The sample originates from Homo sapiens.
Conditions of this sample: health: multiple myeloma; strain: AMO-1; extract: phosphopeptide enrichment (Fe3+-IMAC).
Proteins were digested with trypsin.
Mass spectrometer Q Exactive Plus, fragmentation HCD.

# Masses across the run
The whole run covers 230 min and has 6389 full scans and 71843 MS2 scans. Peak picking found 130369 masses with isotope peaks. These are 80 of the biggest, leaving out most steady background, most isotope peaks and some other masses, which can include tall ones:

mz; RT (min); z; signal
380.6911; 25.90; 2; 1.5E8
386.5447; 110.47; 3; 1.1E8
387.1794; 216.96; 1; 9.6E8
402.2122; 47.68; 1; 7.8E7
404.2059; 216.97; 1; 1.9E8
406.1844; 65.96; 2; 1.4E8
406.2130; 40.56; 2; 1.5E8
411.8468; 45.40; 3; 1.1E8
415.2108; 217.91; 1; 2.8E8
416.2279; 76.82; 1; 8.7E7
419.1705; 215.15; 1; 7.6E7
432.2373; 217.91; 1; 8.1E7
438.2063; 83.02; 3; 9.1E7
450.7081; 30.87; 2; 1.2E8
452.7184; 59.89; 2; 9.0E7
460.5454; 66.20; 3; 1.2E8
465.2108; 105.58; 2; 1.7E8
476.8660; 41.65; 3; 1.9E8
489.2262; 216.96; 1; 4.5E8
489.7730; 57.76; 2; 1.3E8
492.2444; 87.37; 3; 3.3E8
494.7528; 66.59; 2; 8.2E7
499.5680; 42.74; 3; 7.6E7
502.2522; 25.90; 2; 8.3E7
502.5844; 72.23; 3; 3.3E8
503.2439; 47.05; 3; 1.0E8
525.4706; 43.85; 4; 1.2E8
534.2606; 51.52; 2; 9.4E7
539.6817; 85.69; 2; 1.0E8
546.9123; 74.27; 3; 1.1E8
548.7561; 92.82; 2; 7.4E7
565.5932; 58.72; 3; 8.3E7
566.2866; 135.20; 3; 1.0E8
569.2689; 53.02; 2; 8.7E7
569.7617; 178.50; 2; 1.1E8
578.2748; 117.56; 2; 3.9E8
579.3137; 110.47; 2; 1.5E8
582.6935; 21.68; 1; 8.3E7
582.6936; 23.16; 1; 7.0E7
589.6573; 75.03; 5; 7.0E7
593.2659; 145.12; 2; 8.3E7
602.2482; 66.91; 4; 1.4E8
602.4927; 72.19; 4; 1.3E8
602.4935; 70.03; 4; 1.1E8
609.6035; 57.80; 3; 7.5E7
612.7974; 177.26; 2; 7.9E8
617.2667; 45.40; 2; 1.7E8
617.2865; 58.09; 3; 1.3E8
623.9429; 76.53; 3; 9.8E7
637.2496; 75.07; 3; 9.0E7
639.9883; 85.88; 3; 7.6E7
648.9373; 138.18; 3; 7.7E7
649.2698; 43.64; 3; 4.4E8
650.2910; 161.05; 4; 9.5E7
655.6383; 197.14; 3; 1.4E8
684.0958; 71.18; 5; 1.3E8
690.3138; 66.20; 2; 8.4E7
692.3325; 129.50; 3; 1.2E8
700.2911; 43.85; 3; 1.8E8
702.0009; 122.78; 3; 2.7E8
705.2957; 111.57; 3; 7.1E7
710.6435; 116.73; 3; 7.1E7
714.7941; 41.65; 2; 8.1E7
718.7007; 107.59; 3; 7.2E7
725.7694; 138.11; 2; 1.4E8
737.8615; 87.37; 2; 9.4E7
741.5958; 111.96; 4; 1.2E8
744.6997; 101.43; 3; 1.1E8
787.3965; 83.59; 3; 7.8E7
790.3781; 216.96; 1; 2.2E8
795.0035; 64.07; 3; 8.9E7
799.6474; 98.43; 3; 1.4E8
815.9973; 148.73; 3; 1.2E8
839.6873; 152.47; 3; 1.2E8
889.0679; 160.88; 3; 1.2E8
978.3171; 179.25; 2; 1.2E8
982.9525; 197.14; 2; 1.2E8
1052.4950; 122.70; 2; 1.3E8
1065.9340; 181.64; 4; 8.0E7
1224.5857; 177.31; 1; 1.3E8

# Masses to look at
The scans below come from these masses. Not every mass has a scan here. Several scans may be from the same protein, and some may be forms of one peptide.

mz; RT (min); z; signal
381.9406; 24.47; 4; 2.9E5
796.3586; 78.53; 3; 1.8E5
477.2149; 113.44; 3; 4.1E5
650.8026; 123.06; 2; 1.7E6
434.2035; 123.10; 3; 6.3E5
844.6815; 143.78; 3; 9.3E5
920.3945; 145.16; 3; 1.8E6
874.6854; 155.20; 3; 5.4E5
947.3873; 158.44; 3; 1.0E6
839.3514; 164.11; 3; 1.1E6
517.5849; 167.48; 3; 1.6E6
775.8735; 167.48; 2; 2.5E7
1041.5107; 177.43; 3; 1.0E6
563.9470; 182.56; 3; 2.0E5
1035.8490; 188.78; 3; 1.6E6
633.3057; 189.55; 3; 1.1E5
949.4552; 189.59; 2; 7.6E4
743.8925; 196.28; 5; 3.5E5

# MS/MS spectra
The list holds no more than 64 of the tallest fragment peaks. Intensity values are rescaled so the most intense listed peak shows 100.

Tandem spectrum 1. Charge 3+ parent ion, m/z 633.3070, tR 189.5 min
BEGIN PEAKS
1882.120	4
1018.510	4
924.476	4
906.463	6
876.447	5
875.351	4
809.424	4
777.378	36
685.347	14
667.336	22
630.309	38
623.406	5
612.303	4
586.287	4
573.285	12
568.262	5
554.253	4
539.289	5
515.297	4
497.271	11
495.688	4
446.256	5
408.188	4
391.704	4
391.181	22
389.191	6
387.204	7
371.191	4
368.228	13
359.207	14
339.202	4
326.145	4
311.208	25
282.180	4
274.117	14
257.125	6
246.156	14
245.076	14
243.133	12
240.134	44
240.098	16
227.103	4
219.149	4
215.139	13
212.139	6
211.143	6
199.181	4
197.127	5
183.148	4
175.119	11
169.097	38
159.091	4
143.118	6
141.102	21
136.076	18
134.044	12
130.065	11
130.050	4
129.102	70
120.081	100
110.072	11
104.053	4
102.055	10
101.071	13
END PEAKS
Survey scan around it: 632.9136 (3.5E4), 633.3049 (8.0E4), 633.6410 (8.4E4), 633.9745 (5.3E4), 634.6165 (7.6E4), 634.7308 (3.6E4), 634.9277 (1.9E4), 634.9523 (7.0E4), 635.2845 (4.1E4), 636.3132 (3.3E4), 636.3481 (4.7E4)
Top candidate: LEQQSVPAAVFGS(ph)LKED [very likely, 90%]
From: Pre-mRNA-splicing factor SYF1 (XAB2, Q9HCS7)
Peaks accounted for: 101.071 (imm Q), 102.055 (imm E), 120.081 (imm F), 134.044 (y1), 141.102 (int(PA-CO)), 169.097 (int(PA)), 197.127 (int(VP)), 215.139 (a2), 240.134 (int(PAA)), 243.133 (b2), 245.076 (y2-H2O), 257.125 (int(QQ)), 339.202 (int(VPAA)), 371.191 (b3), 389.191 (y7-H3PO4(2+)), 391.181 (y3), 573.285 (y5-H3PO4), 586.287 (b5), 630.309 (y6-H3PO4), 667.336 (b6-H2O), 685.347 (b6), 777.378 (y7-H3PO4), 875.351 (y7), 876.447 (y8-H3PO4), 906.463 (b9-H2O), 924.476 (b9), 1018.510 (y10-H3PO4)

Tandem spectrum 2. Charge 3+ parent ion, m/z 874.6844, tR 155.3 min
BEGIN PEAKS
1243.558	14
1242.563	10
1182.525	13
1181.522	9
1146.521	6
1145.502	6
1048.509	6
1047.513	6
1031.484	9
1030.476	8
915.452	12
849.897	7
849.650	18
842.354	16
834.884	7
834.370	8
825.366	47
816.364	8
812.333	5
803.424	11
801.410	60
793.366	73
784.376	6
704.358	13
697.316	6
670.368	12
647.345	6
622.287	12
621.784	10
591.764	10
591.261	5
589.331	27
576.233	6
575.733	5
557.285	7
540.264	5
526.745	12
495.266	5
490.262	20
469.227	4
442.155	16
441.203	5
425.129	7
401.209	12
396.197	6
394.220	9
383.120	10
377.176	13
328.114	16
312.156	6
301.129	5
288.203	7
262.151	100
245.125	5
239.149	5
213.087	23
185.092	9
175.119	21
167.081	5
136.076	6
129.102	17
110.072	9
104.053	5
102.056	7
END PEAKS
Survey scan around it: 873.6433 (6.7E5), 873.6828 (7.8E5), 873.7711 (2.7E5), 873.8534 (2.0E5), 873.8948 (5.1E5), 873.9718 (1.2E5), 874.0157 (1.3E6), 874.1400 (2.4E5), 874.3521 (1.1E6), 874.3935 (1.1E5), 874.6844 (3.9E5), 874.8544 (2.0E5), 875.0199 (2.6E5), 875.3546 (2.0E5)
Top candidate: SRASTDVEM(ox)TSSAYRDTSDS(ph)DSR as its M+2 isotope [long shot, 25%] or SRASTDVEM(ox)TSSAYRDTS(ph)DSDSR as its M+2 isotope [long shot, 5%] or anything else [likely, 70%]
From: Histone-lysine N-methyltransferase NSD3 (NSD3, Q9BZ95), if the peptide is right
Peaks accounted for, assuming the first: 102.056 (imm E), 104.053 (imm M), 136.076 (imm Y), 175.119 (y1), 245.125 (y2-NH3), 262.151 (y2), 301.129 (b6-NH3(2+)), 377.176 (y3), 591.261 (b11(2+)), 591.764 (b11(2+) isotope), 1030.476 (b10-CH4SO), 1031.484 (b10-CH4SO isotope), 1181.522 (b11), 1182.525 (b11 isotope)

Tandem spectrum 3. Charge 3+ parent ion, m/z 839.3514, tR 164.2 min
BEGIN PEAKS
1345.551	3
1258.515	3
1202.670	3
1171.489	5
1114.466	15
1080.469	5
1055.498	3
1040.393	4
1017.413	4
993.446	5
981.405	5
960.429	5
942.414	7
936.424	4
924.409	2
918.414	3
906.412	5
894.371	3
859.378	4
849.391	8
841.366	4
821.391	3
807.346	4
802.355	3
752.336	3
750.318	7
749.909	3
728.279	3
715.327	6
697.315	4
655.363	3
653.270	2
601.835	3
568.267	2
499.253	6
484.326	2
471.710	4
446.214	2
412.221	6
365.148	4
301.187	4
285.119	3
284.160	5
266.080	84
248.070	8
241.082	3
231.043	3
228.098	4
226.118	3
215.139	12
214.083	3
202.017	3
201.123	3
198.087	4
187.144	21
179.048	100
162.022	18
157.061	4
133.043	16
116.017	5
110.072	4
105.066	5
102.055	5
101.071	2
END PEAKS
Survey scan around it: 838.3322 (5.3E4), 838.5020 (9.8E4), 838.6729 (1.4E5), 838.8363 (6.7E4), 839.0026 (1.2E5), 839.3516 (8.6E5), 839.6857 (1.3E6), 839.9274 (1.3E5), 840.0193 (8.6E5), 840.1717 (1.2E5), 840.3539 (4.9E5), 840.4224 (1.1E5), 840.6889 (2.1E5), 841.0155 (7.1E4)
Top candidate: TLS(ph)QSSESGTLSSGPPGHTMEVSC(cam) [likely, 65%] or TLSQS(ph)SESGTLSSGPPGHTMEVSC(cam) [long shot, 15%] or TLSQSS(ph)ESGTLSSGPPGHTMEVSC(cam) [long shot, 10%] or TLSQSSES(ph)GTLSSGPPGHTMEVSC(cam) [long shot, 5%]
From: Protein NDRG2 (NDRG2, Q9UN36)
Peaks accounted for, assuming the first: 101.071 (imm Q), 102.055 (imm E), 110.072 (imm H), 133.043 (imm C(cam)), 179.048 (y1), 187.144 (a2), 201.123 (int(LS)), 215.139 (b2), 248.070 (y2-H2O), 266.080 (y2), 284.160 (b3-H3PO4), 365.148 (y3), 412.221 (b4-H3PO4), 499.253 (b5-H3PO4), 653.270 (int(PGHTME)), 715.327 (b7-H3PO4), 802.355 (b8-H3PO4), 859.378 (b9-H3PO4), 960.429 (b10-H3PO4), 1017.413 (y9), 1040.393 (b10-H2O), 1114.466 (y10), 1171.489 (b11), 1258.515 (b12), 1345.551 (b13)

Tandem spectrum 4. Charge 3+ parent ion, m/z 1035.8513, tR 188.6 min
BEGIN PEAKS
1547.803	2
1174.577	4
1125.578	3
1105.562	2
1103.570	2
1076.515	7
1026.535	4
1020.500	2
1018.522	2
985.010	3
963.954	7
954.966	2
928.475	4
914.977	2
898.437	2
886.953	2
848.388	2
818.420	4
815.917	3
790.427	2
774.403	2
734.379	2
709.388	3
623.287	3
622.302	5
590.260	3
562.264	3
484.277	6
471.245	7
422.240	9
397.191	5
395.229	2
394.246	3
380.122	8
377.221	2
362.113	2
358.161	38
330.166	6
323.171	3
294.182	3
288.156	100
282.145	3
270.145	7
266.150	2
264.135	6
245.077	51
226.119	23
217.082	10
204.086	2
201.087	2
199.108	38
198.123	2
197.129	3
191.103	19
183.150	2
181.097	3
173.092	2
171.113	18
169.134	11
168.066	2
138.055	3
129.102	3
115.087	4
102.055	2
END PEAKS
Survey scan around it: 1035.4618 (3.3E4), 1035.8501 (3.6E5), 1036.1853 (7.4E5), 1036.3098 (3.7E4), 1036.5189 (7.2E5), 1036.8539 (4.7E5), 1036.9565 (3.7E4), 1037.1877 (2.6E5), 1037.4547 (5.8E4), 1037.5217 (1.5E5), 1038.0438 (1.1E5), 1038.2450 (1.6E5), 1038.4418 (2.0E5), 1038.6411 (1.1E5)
Top candidate: DEILPTT(ph)PISEQKGGKPEPPAMPQPVPTA [toss-up, 55%] or DEILPT(ph)TPISEQKGGKPEPPAMPQPVPTA [long shot, 15%] or DEILPTTPIS(ph)EQKGGKPEPPAMPQPVPTA [long shot, 15%]
From: Small ribosomal subunit protein uS3 (RPS3, P23396)
Peaks accounted for, assuming the first: 102.055 (imm E), 169.134 (int(PV-CO)), 171.113 (int(PT-CO)), 173.092 (y2-H2O), 181.097 (int(PT-H2O)), 191.103 (y2), 197.129 (int(PV)), 198.123 (int(PQ-CO)), 199.108 (int(PT)), 217.082 (a2), 226.119 (int(PQ)), 245.077 (b2), 266.150 (int(PPA)), 270.145 (y3-H2O), 288.156 (y3), 294.182 (int(PVP)), 323.171 (int(PQP)), 330.166 (a3), 358.161 (b3), 362.113 (int(PTT(ph)-H2O)), 380.122 (int(PTT(ph))), 395.229 (int(PVPT)), 397.191 (int(PPAM)), 422.240 (int(PQPV)), 471.245 (b4), 484.277 (y5), 590.260 (int(PTT(ph)PI)), 622.302 (int(PPAMPQ)), 623.287 (int(PEPPAM)), 709.388 (y7), 1105.562 (y11)

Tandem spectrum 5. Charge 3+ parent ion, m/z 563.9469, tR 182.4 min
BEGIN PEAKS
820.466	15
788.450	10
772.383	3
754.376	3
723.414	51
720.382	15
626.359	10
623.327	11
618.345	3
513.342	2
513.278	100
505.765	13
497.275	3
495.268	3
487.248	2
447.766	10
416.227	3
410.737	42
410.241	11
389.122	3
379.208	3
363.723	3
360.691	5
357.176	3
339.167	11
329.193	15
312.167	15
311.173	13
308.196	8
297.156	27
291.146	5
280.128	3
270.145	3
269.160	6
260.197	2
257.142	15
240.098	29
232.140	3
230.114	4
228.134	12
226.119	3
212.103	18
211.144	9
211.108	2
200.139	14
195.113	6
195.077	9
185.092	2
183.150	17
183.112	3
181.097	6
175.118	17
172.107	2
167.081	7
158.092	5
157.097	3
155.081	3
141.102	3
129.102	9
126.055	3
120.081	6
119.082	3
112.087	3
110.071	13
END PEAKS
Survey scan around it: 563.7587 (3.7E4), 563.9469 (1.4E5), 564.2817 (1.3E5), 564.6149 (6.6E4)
Top candidate: NLS(ph)LSSSTPPLPSPGR [toss-up, 50%] or NLSLSSS(ph)TPPLPSPGR [long shot, 15%] or NLSLS(ph)SSTPPLPSPGR [long shot, 15%] or NLSLSS(ph)STPPLPSPGR [long shot, 10%]
From: WAS/WASL-interacting protein family member 1 (WIPF1, O43516)
Peaks accounted for, assuming the first: 112.087 (imm R-NH3), 155.081 (int(PG)), 157.097 (int(PS-CO)), 158.092 (y1-NH3), 167.081 (int(PS-H2O)), 175.118 (y1), 183.150 (int(PL-CO)), 185.092 (int(PS)), 195.113 (int(PP)), 200.139 (a2), 211.108 (b2-NH3), 211.144 (int(PL)), 228.134 (b2), 232.140 (y2), 257.142 (y5(2+)), 297.156 (b3-H3PO4), 308.196 (int(PPL)), 312.167 (y3-NH3), 329.193 (y3), 339.167 (int(PSPG)), 410.241 (b4-H3PO4), 410.737 (y8(2+)), 416.227 (y4), 495.268 (y5-H2O), 497.275 (b5-H3PO4), 513.278 (y5), 626.359 (y6), 723.414 (y7), 772.383 (b8-H3PO4), 820.466 (y8)

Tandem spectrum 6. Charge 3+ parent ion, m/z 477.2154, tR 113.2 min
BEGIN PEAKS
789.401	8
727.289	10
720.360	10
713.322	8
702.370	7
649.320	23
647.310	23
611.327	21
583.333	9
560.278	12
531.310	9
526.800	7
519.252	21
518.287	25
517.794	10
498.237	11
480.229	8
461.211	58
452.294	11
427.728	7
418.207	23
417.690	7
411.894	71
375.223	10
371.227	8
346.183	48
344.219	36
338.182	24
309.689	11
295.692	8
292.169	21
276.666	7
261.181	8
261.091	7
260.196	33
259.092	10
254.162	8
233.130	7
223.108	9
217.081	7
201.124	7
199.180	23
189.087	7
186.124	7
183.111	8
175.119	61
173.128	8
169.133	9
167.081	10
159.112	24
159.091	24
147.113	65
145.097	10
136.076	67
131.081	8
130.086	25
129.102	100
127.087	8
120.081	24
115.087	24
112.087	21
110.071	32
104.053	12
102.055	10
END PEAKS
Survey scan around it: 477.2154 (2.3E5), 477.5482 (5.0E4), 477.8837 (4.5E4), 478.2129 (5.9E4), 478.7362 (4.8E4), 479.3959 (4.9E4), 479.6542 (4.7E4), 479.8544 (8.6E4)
Top candidate: TASLTS(ph)AASVDGNR [toss-up, 45%] or TASLT(ph)SAASVDGNR [long shot, 25%] or TAS(ph)LTSAASVDGNR [long shot, 10%] or anything else [long shot, 20%]
From: Protein NDRG2 (NDRG2, Q9UN36)
Peaks accounted for, assuming the first: 112.087 (imm R-NH3), 145.097 (a2), 175.119 (y1), 346.183 (y3), 461.211 (y4), 480.229 (y10-H3PO4(2+)), 560.278 (y5), 647.310 (y6)

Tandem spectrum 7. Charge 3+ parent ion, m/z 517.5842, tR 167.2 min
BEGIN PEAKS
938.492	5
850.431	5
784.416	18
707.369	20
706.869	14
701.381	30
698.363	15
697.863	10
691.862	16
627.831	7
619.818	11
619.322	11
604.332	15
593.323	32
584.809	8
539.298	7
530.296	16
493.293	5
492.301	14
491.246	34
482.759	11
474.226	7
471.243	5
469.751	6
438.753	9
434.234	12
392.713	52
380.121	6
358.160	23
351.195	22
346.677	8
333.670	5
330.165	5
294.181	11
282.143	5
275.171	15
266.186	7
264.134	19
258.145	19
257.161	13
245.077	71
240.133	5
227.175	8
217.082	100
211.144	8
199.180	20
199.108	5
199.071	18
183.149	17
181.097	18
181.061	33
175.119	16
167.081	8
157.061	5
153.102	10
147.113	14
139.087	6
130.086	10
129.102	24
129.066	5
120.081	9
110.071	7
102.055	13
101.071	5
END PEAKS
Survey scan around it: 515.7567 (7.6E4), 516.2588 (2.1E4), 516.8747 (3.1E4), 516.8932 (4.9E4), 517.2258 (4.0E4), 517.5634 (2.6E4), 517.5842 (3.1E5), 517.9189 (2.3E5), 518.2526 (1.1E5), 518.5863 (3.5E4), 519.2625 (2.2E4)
Top candidate: DEILPTT(ph)PISEQK [very likely, 95%]
From: Small ribosomal subunit protein uS3 (RPS3, P23396)
Peaks accounted for: 101.071 (imm Q), 102.055 (imm E), 129.102 (y1-H2O), 130.086 (y1-NH3), 147.113 (y1), 181.097 (int(PT-H2O)), 183.149 (int(LP-CO)), 199.108 (int(PT)), 199.180 (int(IL-CO)), 211.144 (int(LP)), 217.082 (a2), 227.175 (int(IL)), 245.077 (b2), 257.161 (y2-H2O), 258.145 (y2-NH3), 275.171 (y2), 330.165 (a3), 351.195 (y6(2+)), 358.160 (b3), 380.121 (int(PTT(ph))), 392.713 (y7-H3PO4(2+)), 471.243 (b4), 491.246 (y4), 604.332 (y5), 701.381 (y6), 784.416 (y7-H3PO4)

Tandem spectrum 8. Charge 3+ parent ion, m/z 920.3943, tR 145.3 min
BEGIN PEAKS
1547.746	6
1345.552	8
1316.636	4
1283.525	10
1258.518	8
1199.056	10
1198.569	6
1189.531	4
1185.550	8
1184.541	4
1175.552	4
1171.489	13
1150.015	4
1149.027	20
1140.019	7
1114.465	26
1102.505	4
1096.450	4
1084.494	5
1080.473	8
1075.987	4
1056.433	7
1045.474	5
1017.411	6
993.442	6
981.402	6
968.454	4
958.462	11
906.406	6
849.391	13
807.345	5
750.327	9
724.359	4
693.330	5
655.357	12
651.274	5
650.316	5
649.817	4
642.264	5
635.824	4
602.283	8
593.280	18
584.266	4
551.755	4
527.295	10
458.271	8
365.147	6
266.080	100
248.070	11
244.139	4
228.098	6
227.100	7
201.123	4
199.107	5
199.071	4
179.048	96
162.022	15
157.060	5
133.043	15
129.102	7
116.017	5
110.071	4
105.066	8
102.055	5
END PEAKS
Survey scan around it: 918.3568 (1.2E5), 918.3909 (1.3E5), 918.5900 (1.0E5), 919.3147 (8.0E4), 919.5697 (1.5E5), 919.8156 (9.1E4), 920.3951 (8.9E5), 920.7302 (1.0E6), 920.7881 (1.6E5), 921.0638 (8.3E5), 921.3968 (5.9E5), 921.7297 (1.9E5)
Top candidate: SRTLS(ph)QSSESGTLSSGPPGHTMEVSC(cam) [likely, 80%] or SRTLSQS(ph)SESGTLSSGPPGHTMEVSC(cam) [long shot, 5%]
From: Protein NDRG2 (NDRG2, Q9UN36)
Peaks accounted for, assuming the first: 102.055 (imm E), 110.071 (imm H), 133.043 (imm C(cam)), 179.048 (y1), 201.123 (int(LS)), 244.139 (b2), 248.070 (y2-H2O), 266.080 (y2), 365.147 (y3), 458.271 (b4), 527.295 (b5-H3PO4), 551.755 (b11-H3PO4(2+)), 602.283 (b12-H3PO4(2+)), 642.264 (b12-H2O(2+)), 651.274 (b12(2+)), 655.357 (b6-H3PO4), 958.462 (b9-H3PO4), 968.454 (b20-H3PO4(2+)), 1017.411 (y9), 1056.433 (b9), 1084.494 (b22-H3PO4(2+)), 1096.450 (y10-H2O), 1102.505 (b11-H3PO4), 1114.465 (y10), 1149.027 (b23-H3PO4(2+)), 1171.489 (y11), 1198.569 (b24-H3PO4(2+)), 1258.518 (y12), 1283.525 (b12-H2O), 1316.636 (b13-H3PO4), 1345.552 (y13)

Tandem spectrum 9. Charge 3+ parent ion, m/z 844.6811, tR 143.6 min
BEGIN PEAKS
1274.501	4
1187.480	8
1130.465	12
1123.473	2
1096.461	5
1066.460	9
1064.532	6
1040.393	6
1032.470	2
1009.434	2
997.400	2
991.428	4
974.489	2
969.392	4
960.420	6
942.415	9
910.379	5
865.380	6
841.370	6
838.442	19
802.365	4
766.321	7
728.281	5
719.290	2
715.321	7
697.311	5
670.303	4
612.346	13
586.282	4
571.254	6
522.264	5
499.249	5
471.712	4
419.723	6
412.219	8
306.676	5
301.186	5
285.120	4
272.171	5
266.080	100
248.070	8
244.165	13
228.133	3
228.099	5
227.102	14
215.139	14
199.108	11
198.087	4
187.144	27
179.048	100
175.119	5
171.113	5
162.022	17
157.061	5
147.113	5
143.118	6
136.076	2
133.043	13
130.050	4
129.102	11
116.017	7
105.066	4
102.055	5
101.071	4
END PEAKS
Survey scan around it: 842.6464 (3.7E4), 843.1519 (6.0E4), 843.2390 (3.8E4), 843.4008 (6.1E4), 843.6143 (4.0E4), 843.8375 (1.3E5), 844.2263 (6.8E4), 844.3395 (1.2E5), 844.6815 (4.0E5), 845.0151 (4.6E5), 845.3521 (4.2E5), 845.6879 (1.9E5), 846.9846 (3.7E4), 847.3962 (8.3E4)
Top candidate: TLS(ph)QSSESGTLSSGPPGHTM(ox)EVSC(cam) [toss-up, 45%] or TLSQS(ph)SESGTLSSGPPGHTM(ox)EVSC(cam) [long shot, 25%] or TLSQSS(ph)ESGTLSSGPPGHTM(ox)EVSC(cam) [long shot, 15%] or TLSQSSES(ph)GTLSSGPPGHTM(ox)EVSC(cam) [long shot, 5%]
From: Protein NDRG2 (NDRG2, Q9UN36)
Peaks accounted for, assuming the first: 101.071 (imm Q), 102.055 (imm E), 133.043 (imm C(cam)), 179.048 (y1), 187.144 (a2), 215.139 (b2), 248.070 (y2-H2O), 266.080 (y2), 412.219 (b4-H3PO4), 499.249 (b5-H3PO4), 586.282 (b6-H3PO4), 715.321 (b7-H3PO4), 802.365 (b8-H3PO4), 960.420 (b10-H3PO4), 1040.393 (b10-H2O), 1066.460 (y10-CH4SO), 1130.465 (y10), 1187.480 (y11)

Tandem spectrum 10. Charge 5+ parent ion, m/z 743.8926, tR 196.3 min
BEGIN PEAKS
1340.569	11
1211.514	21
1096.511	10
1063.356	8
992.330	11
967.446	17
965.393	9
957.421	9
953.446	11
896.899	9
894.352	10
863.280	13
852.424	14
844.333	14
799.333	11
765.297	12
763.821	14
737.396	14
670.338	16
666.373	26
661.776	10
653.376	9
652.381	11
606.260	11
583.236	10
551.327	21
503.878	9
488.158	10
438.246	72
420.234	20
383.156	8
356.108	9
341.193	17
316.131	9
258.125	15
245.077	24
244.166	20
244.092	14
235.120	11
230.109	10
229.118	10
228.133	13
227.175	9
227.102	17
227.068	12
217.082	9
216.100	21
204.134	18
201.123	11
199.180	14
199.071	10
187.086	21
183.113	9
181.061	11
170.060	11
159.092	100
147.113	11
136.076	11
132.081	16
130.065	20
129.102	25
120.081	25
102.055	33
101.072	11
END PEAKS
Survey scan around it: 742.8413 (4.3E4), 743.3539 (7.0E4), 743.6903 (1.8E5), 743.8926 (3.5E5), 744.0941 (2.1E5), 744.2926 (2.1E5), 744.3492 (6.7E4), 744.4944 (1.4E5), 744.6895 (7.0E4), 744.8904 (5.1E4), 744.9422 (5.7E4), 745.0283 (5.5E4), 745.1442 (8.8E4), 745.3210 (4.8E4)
Top candidate: GAVENEEDLPELS(ph)DS(ph)GDEAAWEDEDDADLPHGK as its M+1 isotope [near certain, 99%]
From: Protein arginine N-methyltransferase 3 (PRMT3, O60678)
Peaks accounted for: 101.072 (a2), 102.055 (imm E), 129.102 (y1-H2O), 147.113 (y1), 159.092 (imm W), 201.123 (int(VE-CO)), 204.134 (y2), 216.100 (int(EN-CO)), 217.082 (int(ED-CO)), 227.068 (int(ED-H2O)), 227.102 (int(PE)), 228.133 (b3), 229.118 (int(VE)), 235.120 (int(PH)), 244.092 (int(EN)), 245.077 (int(ED)), 258.125 (int(AW)), 316.131 (int(WE)), 341.193 (y3), 420.234 (y4-H2O), 438.246 (y4), 488.158 (int(NEED)), 551.327 (y5), 583.236 (b6-NH3), 606.260 (y11(2+)), 661.776 (y12-H2O(2+)), 737.396 (y7), 763.821 (y13(2+)), 799.333 (y14(2+)), 844.333 (b8), 852.424 (y8), 957.421 (b9), 967.446 (y9), 1211.514 (y11), 1340.569 (y12)

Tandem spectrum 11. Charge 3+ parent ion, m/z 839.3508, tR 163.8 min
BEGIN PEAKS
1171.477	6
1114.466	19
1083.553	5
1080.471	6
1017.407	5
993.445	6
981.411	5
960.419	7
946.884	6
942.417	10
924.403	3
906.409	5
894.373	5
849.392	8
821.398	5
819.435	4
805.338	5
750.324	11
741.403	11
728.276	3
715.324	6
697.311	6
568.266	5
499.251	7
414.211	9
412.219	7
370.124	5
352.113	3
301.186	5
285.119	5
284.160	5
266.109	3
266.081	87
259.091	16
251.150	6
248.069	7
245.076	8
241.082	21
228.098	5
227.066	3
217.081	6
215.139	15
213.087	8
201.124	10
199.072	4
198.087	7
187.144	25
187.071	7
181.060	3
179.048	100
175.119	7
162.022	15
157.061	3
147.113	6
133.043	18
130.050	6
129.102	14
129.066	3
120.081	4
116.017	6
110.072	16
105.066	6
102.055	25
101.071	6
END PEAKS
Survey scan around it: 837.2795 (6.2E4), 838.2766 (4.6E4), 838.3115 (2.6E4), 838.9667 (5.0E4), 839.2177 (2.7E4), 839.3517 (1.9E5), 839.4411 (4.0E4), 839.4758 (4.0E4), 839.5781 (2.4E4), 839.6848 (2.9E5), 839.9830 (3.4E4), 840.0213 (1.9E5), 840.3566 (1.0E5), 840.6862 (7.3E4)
Top candidate: TLSQSSESGTLS(ph)SGPPGHTMEVSC(cam) [long shot, 25%] or TLSQSSESGT(ph)LSSGPPGHTMEVSC(cam) [long shot, 15%] or TLSQSSESGTLSS(ph)GPPGHTMEVSC(cam) [long shot, 15%] or TLSQSS(ph)ESGTLSSGPPGHTMEVSC(cam) [long shot, 10%] or anything else [long shot, 35%]
From: Protein NDRG2 (NDRG2, Q9UN36), if the peptide is right
Peaks accounted for, assuming the first: 101.071 (imm Q), 102.055 (imm E), 110.072 (imm H), 133.043 (imm C(cam)), 179.048 (y1), 187.144 (a2), 199.072 (int(SE-H2O)), 201.124 (int(LS)), 215.139 (b2), 217.081 (int(SE)), 248.069 (y2-H2O), 266.081 (y2), 284.160 (b3-H2O), 412.219 (b4-H2O), 499.251 (b5-H2O), 715.324 (b7-H2O), 960.419 (b10-H2O), 1017.407 (y9), 1114.466 (y10), 1171.477 (y11)

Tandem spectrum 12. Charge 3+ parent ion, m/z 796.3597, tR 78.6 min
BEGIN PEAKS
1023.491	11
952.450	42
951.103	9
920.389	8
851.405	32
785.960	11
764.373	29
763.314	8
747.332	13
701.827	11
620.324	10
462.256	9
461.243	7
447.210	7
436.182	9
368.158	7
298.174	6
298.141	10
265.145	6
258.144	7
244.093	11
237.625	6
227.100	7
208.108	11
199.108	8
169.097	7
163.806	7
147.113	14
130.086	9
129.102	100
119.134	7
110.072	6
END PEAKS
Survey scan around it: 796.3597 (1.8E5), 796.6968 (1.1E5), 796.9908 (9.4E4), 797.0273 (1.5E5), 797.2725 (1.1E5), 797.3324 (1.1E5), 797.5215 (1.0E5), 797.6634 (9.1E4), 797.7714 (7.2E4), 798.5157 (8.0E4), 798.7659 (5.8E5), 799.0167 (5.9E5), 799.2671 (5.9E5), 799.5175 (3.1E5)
Top candidate: NEKPTQSVSS(ph)PEATSGSTGSVEK [toss-up, 60%] or NEKPTQSVS(ph)SPEATSGSTGSVEK [long shot, 15%] or NEKPTQS(ph)VSSPEATSGSTGSVEK [long shot, 10%] or NEKPT(ph)QSVSSPEATSGSTGSVEK [long shot, 5%]
From: Histone-lysine N-methyltransferase NSD3 (NSD3, Q9BZ95)
Peaks accounted for, assuming the first: 129.102 (y1-H2O), 130.086 (y1-NH3), 147.113 (y1), 244.093 (b2), 258.144 (y2-H2O), 298.141 (int(PEA)), 462.256 (y4), 620.324 (y6), 764.373 (y8), 851.405 (y9), 952.450 (y10), 1023.491 (y11)

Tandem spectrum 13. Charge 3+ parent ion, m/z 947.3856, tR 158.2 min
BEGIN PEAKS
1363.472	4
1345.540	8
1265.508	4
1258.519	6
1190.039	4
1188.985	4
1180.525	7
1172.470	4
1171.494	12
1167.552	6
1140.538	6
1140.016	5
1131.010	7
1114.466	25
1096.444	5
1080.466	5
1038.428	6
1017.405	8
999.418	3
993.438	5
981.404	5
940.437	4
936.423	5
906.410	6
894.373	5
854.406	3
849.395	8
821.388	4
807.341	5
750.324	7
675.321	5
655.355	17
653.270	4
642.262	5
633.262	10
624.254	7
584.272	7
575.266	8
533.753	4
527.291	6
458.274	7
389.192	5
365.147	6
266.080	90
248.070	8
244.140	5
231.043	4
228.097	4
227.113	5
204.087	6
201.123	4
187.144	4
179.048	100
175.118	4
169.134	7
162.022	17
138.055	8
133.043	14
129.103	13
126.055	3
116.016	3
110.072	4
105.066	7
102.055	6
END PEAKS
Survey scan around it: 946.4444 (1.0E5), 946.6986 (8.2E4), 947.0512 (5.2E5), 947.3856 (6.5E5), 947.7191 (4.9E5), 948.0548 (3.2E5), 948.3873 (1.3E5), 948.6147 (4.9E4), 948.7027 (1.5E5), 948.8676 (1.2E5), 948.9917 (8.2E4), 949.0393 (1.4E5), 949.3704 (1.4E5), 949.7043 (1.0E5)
Top candidate: SRTLS(ph)QS(ph)SESGTLSSGPPGHTMEVSC(cam) as its M+1 isotope [toss-up, 40%] or SRTLS(ph)QSS(ph)ESGTLSSGPPGHTMEVSC(cam) as its M+1 isotope [long shot, 30%] or SRTLS(ph)QSSES(ph)GTLSSGPPGHTMEVSC(cam) as its M+1 isotope [long shot, 10%] or SRTLS(ph)QSSESGT(ph)LSSGPPGHTMEVSC(cam) as its M+1 isotope [long shot, 5%]
From: Protein NDRG2 (NDRG2, Q9UN36)
Peaks accounted for, assuming the first: 102.055 (imm E), 110.072 (imm H), 133.043 (imm C(cam)), 179.048 (y1), 201.123 (int(LS)), 227.113 (b2-NH3), 244.140 (b2), 248.070 (y2-H2O), 266.080 (y2), 365.147 (y3), 389.192 (int(PPGH)), 458.274 (b4), 527.291 (b5-H3PO4), 642.262 (b12-H3PO4(2+)), 653.270 (int(PGHTME)), 655.355 (b6-H3PO4), 999.418 (y9-H2O), 1017.405 (y9), 1038.428 (b9-H3PO4), 1096.444 (y10-H2O), 1114.466 (y10), 1171.494 (y11), 1258.519 (y12), 1345.540 (y13), 1363.472 (b12-H2O)

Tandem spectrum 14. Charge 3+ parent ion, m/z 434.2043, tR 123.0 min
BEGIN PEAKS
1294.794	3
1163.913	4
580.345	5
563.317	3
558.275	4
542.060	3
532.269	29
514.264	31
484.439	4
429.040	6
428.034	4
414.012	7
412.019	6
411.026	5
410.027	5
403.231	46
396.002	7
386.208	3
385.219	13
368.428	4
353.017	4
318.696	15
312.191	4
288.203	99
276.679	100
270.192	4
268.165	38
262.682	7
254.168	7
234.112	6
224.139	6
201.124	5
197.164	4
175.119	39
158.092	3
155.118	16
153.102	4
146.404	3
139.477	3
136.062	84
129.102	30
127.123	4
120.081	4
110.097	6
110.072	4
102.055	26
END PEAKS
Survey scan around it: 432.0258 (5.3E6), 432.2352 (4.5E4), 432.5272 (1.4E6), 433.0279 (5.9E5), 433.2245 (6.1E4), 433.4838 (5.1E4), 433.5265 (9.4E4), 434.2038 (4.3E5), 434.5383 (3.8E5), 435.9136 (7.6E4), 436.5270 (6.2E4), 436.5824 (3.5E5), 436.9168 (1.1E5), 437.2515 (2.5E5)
Top candidate: KLSC(cam)S(ph)LEDLR [very likely, 90%] or KLS(ph)C(cam)SLEDLR [long shot, 5%]
From: Liprin-beta-2 (PPFIBP2, Q8ND30)
Peaks accounted for, assuming the first: 102.055 (imm E), 158.092 (y1-NH3), 175.119 (y1), 270.192 (y2-H2O), 288.203 (y2), 312.191 (b3-NH3), 385.219 (y3-H2O), 386.208 (y3-NH3), 403.231 (y3), 514.264 (y4-H2O), 532.269 (y4), 558.275 (b5-H3PO4)

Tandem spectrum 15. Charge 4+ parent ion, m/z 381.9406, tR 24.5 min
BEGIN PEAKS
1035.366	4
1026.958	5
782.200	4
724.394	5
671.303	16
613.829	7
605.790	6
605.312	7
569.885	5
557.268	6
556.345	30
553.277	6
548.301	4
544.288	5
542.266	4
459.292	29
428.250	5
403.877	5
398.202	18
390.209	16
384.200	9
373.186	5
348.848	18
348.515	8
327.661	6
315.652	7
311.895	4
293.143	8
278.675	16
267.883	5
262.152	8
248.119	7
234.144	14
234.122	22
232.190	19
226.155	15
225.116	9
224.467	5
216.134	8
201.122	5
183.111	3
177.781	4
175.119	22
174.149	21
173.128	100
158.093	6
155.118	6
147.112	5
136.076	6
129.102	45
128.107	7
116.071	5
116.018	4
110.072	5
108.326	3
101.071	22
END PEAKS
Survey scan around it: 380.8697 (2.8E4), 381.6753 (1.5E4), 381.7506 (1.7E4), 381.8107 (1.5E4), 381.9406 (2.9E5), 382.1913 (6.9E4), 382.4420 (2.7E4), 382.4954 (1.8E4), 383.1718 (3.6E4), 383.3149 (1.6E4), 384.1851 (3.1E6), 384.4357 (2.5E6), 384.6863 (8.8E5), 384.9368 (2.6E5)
Top candidate: TVNSTRET(ph)PPKSK [toss-up, 55%] or TVNS(ph)TRETPPKSK [long shot, 30%] or TVNST(ph)RETPPKSK [long shot, 15%]
From: Heterochromatin protein 1-binding protein 3 (HP1BP3, Q5SSJ5)
Peaks accounted for, assuming the first: 129.102 (y1-H2O), 147.112 (y1), 173.128 (a2), 183.111 (b2-H2O), 201.122 (b2), 216.134 (y2-H2O), 234.144 (y2), 278.675 (y5(2+)), 459.292 (y4), 553.277 (y9-H2O(2+)), 556.345 (y5), 605.790 (y10(2+)), 613.829 (y11-H3PO4(2+))

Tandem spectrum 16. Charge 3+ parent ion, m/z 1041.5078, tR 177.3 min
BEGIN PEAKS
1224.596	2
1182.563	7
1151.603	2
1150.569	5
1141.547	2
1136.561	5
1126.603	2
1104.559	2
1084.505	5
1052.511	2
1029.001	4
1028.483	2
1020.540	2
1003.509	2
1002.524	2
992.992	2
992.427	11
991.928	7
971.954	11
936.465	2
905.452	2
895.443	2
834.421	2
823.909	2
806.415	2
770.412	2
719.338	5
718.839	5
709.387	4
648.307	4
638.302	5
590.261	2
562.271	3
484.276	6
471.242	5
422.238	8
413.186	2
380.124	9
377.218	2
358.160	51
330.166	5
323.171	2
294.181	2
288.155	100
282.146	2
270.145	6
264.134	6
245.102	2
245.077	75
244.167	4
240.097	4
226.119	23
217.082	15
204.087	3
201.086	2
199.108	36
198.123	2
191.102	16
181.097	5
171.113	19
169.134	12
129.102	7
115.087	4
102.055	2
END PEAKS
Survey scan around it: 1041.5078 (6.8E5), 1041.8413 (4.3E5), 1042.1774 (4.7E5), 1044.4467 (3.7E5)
Top candidate: DEILPTT(ph)PISEQKGGKPEPPAM(ox)PQPVPTA as its M+1 isotope [toss-up, 55%] or DEILPT(ph)TPISEQKGGKPEPPAM(ox)PQPVPTA as its M+1 isotope [long shot, 20%] or DEILPTTPIS(ph)EQKGGKPEPPAM(ox)PQPVPTA as its M+1 isotope [long shot, 15%] or anything else [long shot, 10%]
From: Small ribosomal subunit protein uS3 (RPS3, P23396)
Peaks accounted for, assuming the first: 102.055 (imm E), 171.113 (int(PT-CO)), 181.097 (int(PT-H2O)), 191.102 (y2), 198.123 (int(PQ-CO)), 199.108 (int(PT)), 217.082 (a2), 226.119 (int(PQ)), 245.077 (b2), 270.145 (y3-H2O), 288.155 (y3), 294.181 (int(PVP)), 323.171 (int(PQP)), 330.166 (a3), 358.160 (b3), 380.124 (int(PTT(ph))), 413.186 (int(PPAM(ox))), 422.238 (int(PQPV)), 471.242 (b4), 484.276 (y5), 590.261 (int(PTT(ph)PI)), 709.387 (y7), 936.465 (b17(2+))

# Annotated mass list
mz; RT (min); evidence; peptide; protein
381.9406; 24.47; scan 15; TVNSTRET(ph)PPKSK (site uncertain); HP1BP3
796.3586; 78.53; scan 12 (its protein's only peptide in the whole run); NEKPTQSVSS(ph)PEATSGSTGSVEK (site uncertain); NSD3 (rests on one peptide)
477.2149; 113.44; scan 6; TASLTS(ph)AASVDGNR (site uncertain); NDRG2
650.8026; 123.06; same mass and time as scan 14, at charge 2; KLSC(cam)S(ph)LEDLR (site uncertain); PPFIBP2
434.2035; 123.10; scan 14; KLSC(cam)S(ph)LEDLR (site uncertain); PPFIBP2
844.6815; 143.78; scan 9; TLS(ph)QSSESGTLSSGPPGHTM(ox)EVSC(cam) (site uncertain); NDRG2
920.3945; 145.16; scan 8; SRTLS(ph)QSSESGTLSSGPPGHTMEVSC(cam) (site uncertain); NDRG2
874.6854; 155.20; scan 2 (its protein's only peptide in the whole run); SRASTDVEM(ox)TSSAYRDTSDS(ph)DSR as its M+2 isotope (only a guess); NSD3, if the peptide is right (rests on one peptide)
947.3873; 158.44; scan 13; SRTLS(ph)QS(ph)SESGTLSSGPPGHTMEVSC(cam) as its M+1 isotope (site uncertain); NDRG2
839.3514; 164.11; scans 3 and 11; TLS(ph)QSSESGTLSSGPPGHTMEVSC(cam) (site uncertain); NDRG2
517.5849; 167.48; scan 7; DEILPTT(ph)PISEQK; RPS3
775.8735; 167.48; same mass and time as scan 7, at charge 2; DEILPTT(ph)PISEQK; RPS3
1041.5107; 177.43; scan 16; DEILPTT(ph)PISEQKGGKPEPPAM(ox)PQPVPTA as its M+1 isotope (site uncertain); RPS3
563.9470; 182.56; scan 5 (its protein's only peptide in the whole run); NLS(ph)LSSSTPPLPSPGR (site uncertain); WIPF1 (rests on one peptide)
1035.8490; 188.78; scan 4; DEILPTT(ph)PISEQKGGKPEPPAMPQPVPTA (site uncertain); RPS3
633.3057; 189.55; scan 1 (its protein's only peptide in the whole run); LEQQSVPAAVFGS(ph)LKED; XAB2 (rests on one peptide)
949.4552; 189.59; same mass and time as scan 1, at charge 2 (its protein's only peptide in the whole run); LEQQSVPAAVFGS(ph)LKED; XAB2 (rests on one peptide)
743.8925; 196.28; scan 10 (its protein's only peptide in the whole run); GAVENEEDLPELS(ph)DS(ph)GDEAAWEDEDDADLPHGK as its M+1 isotope; PRMT3 (rests on one peptide)

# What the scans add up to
- Scans 3, 6, 8, 9 and 13: 3 peptides of Protein NDRG2 (NDRG2, Q9UN36). These scans cover residues 330-343 and 346-371 of its 371 residues. Scan 11 may belong here too.
- Scans 4, 7 and 16: 2 peptides of Small ribosomal subunit protein uS3 (RPS3, P23396). These scans cover residues 215-243 of its 243 residues.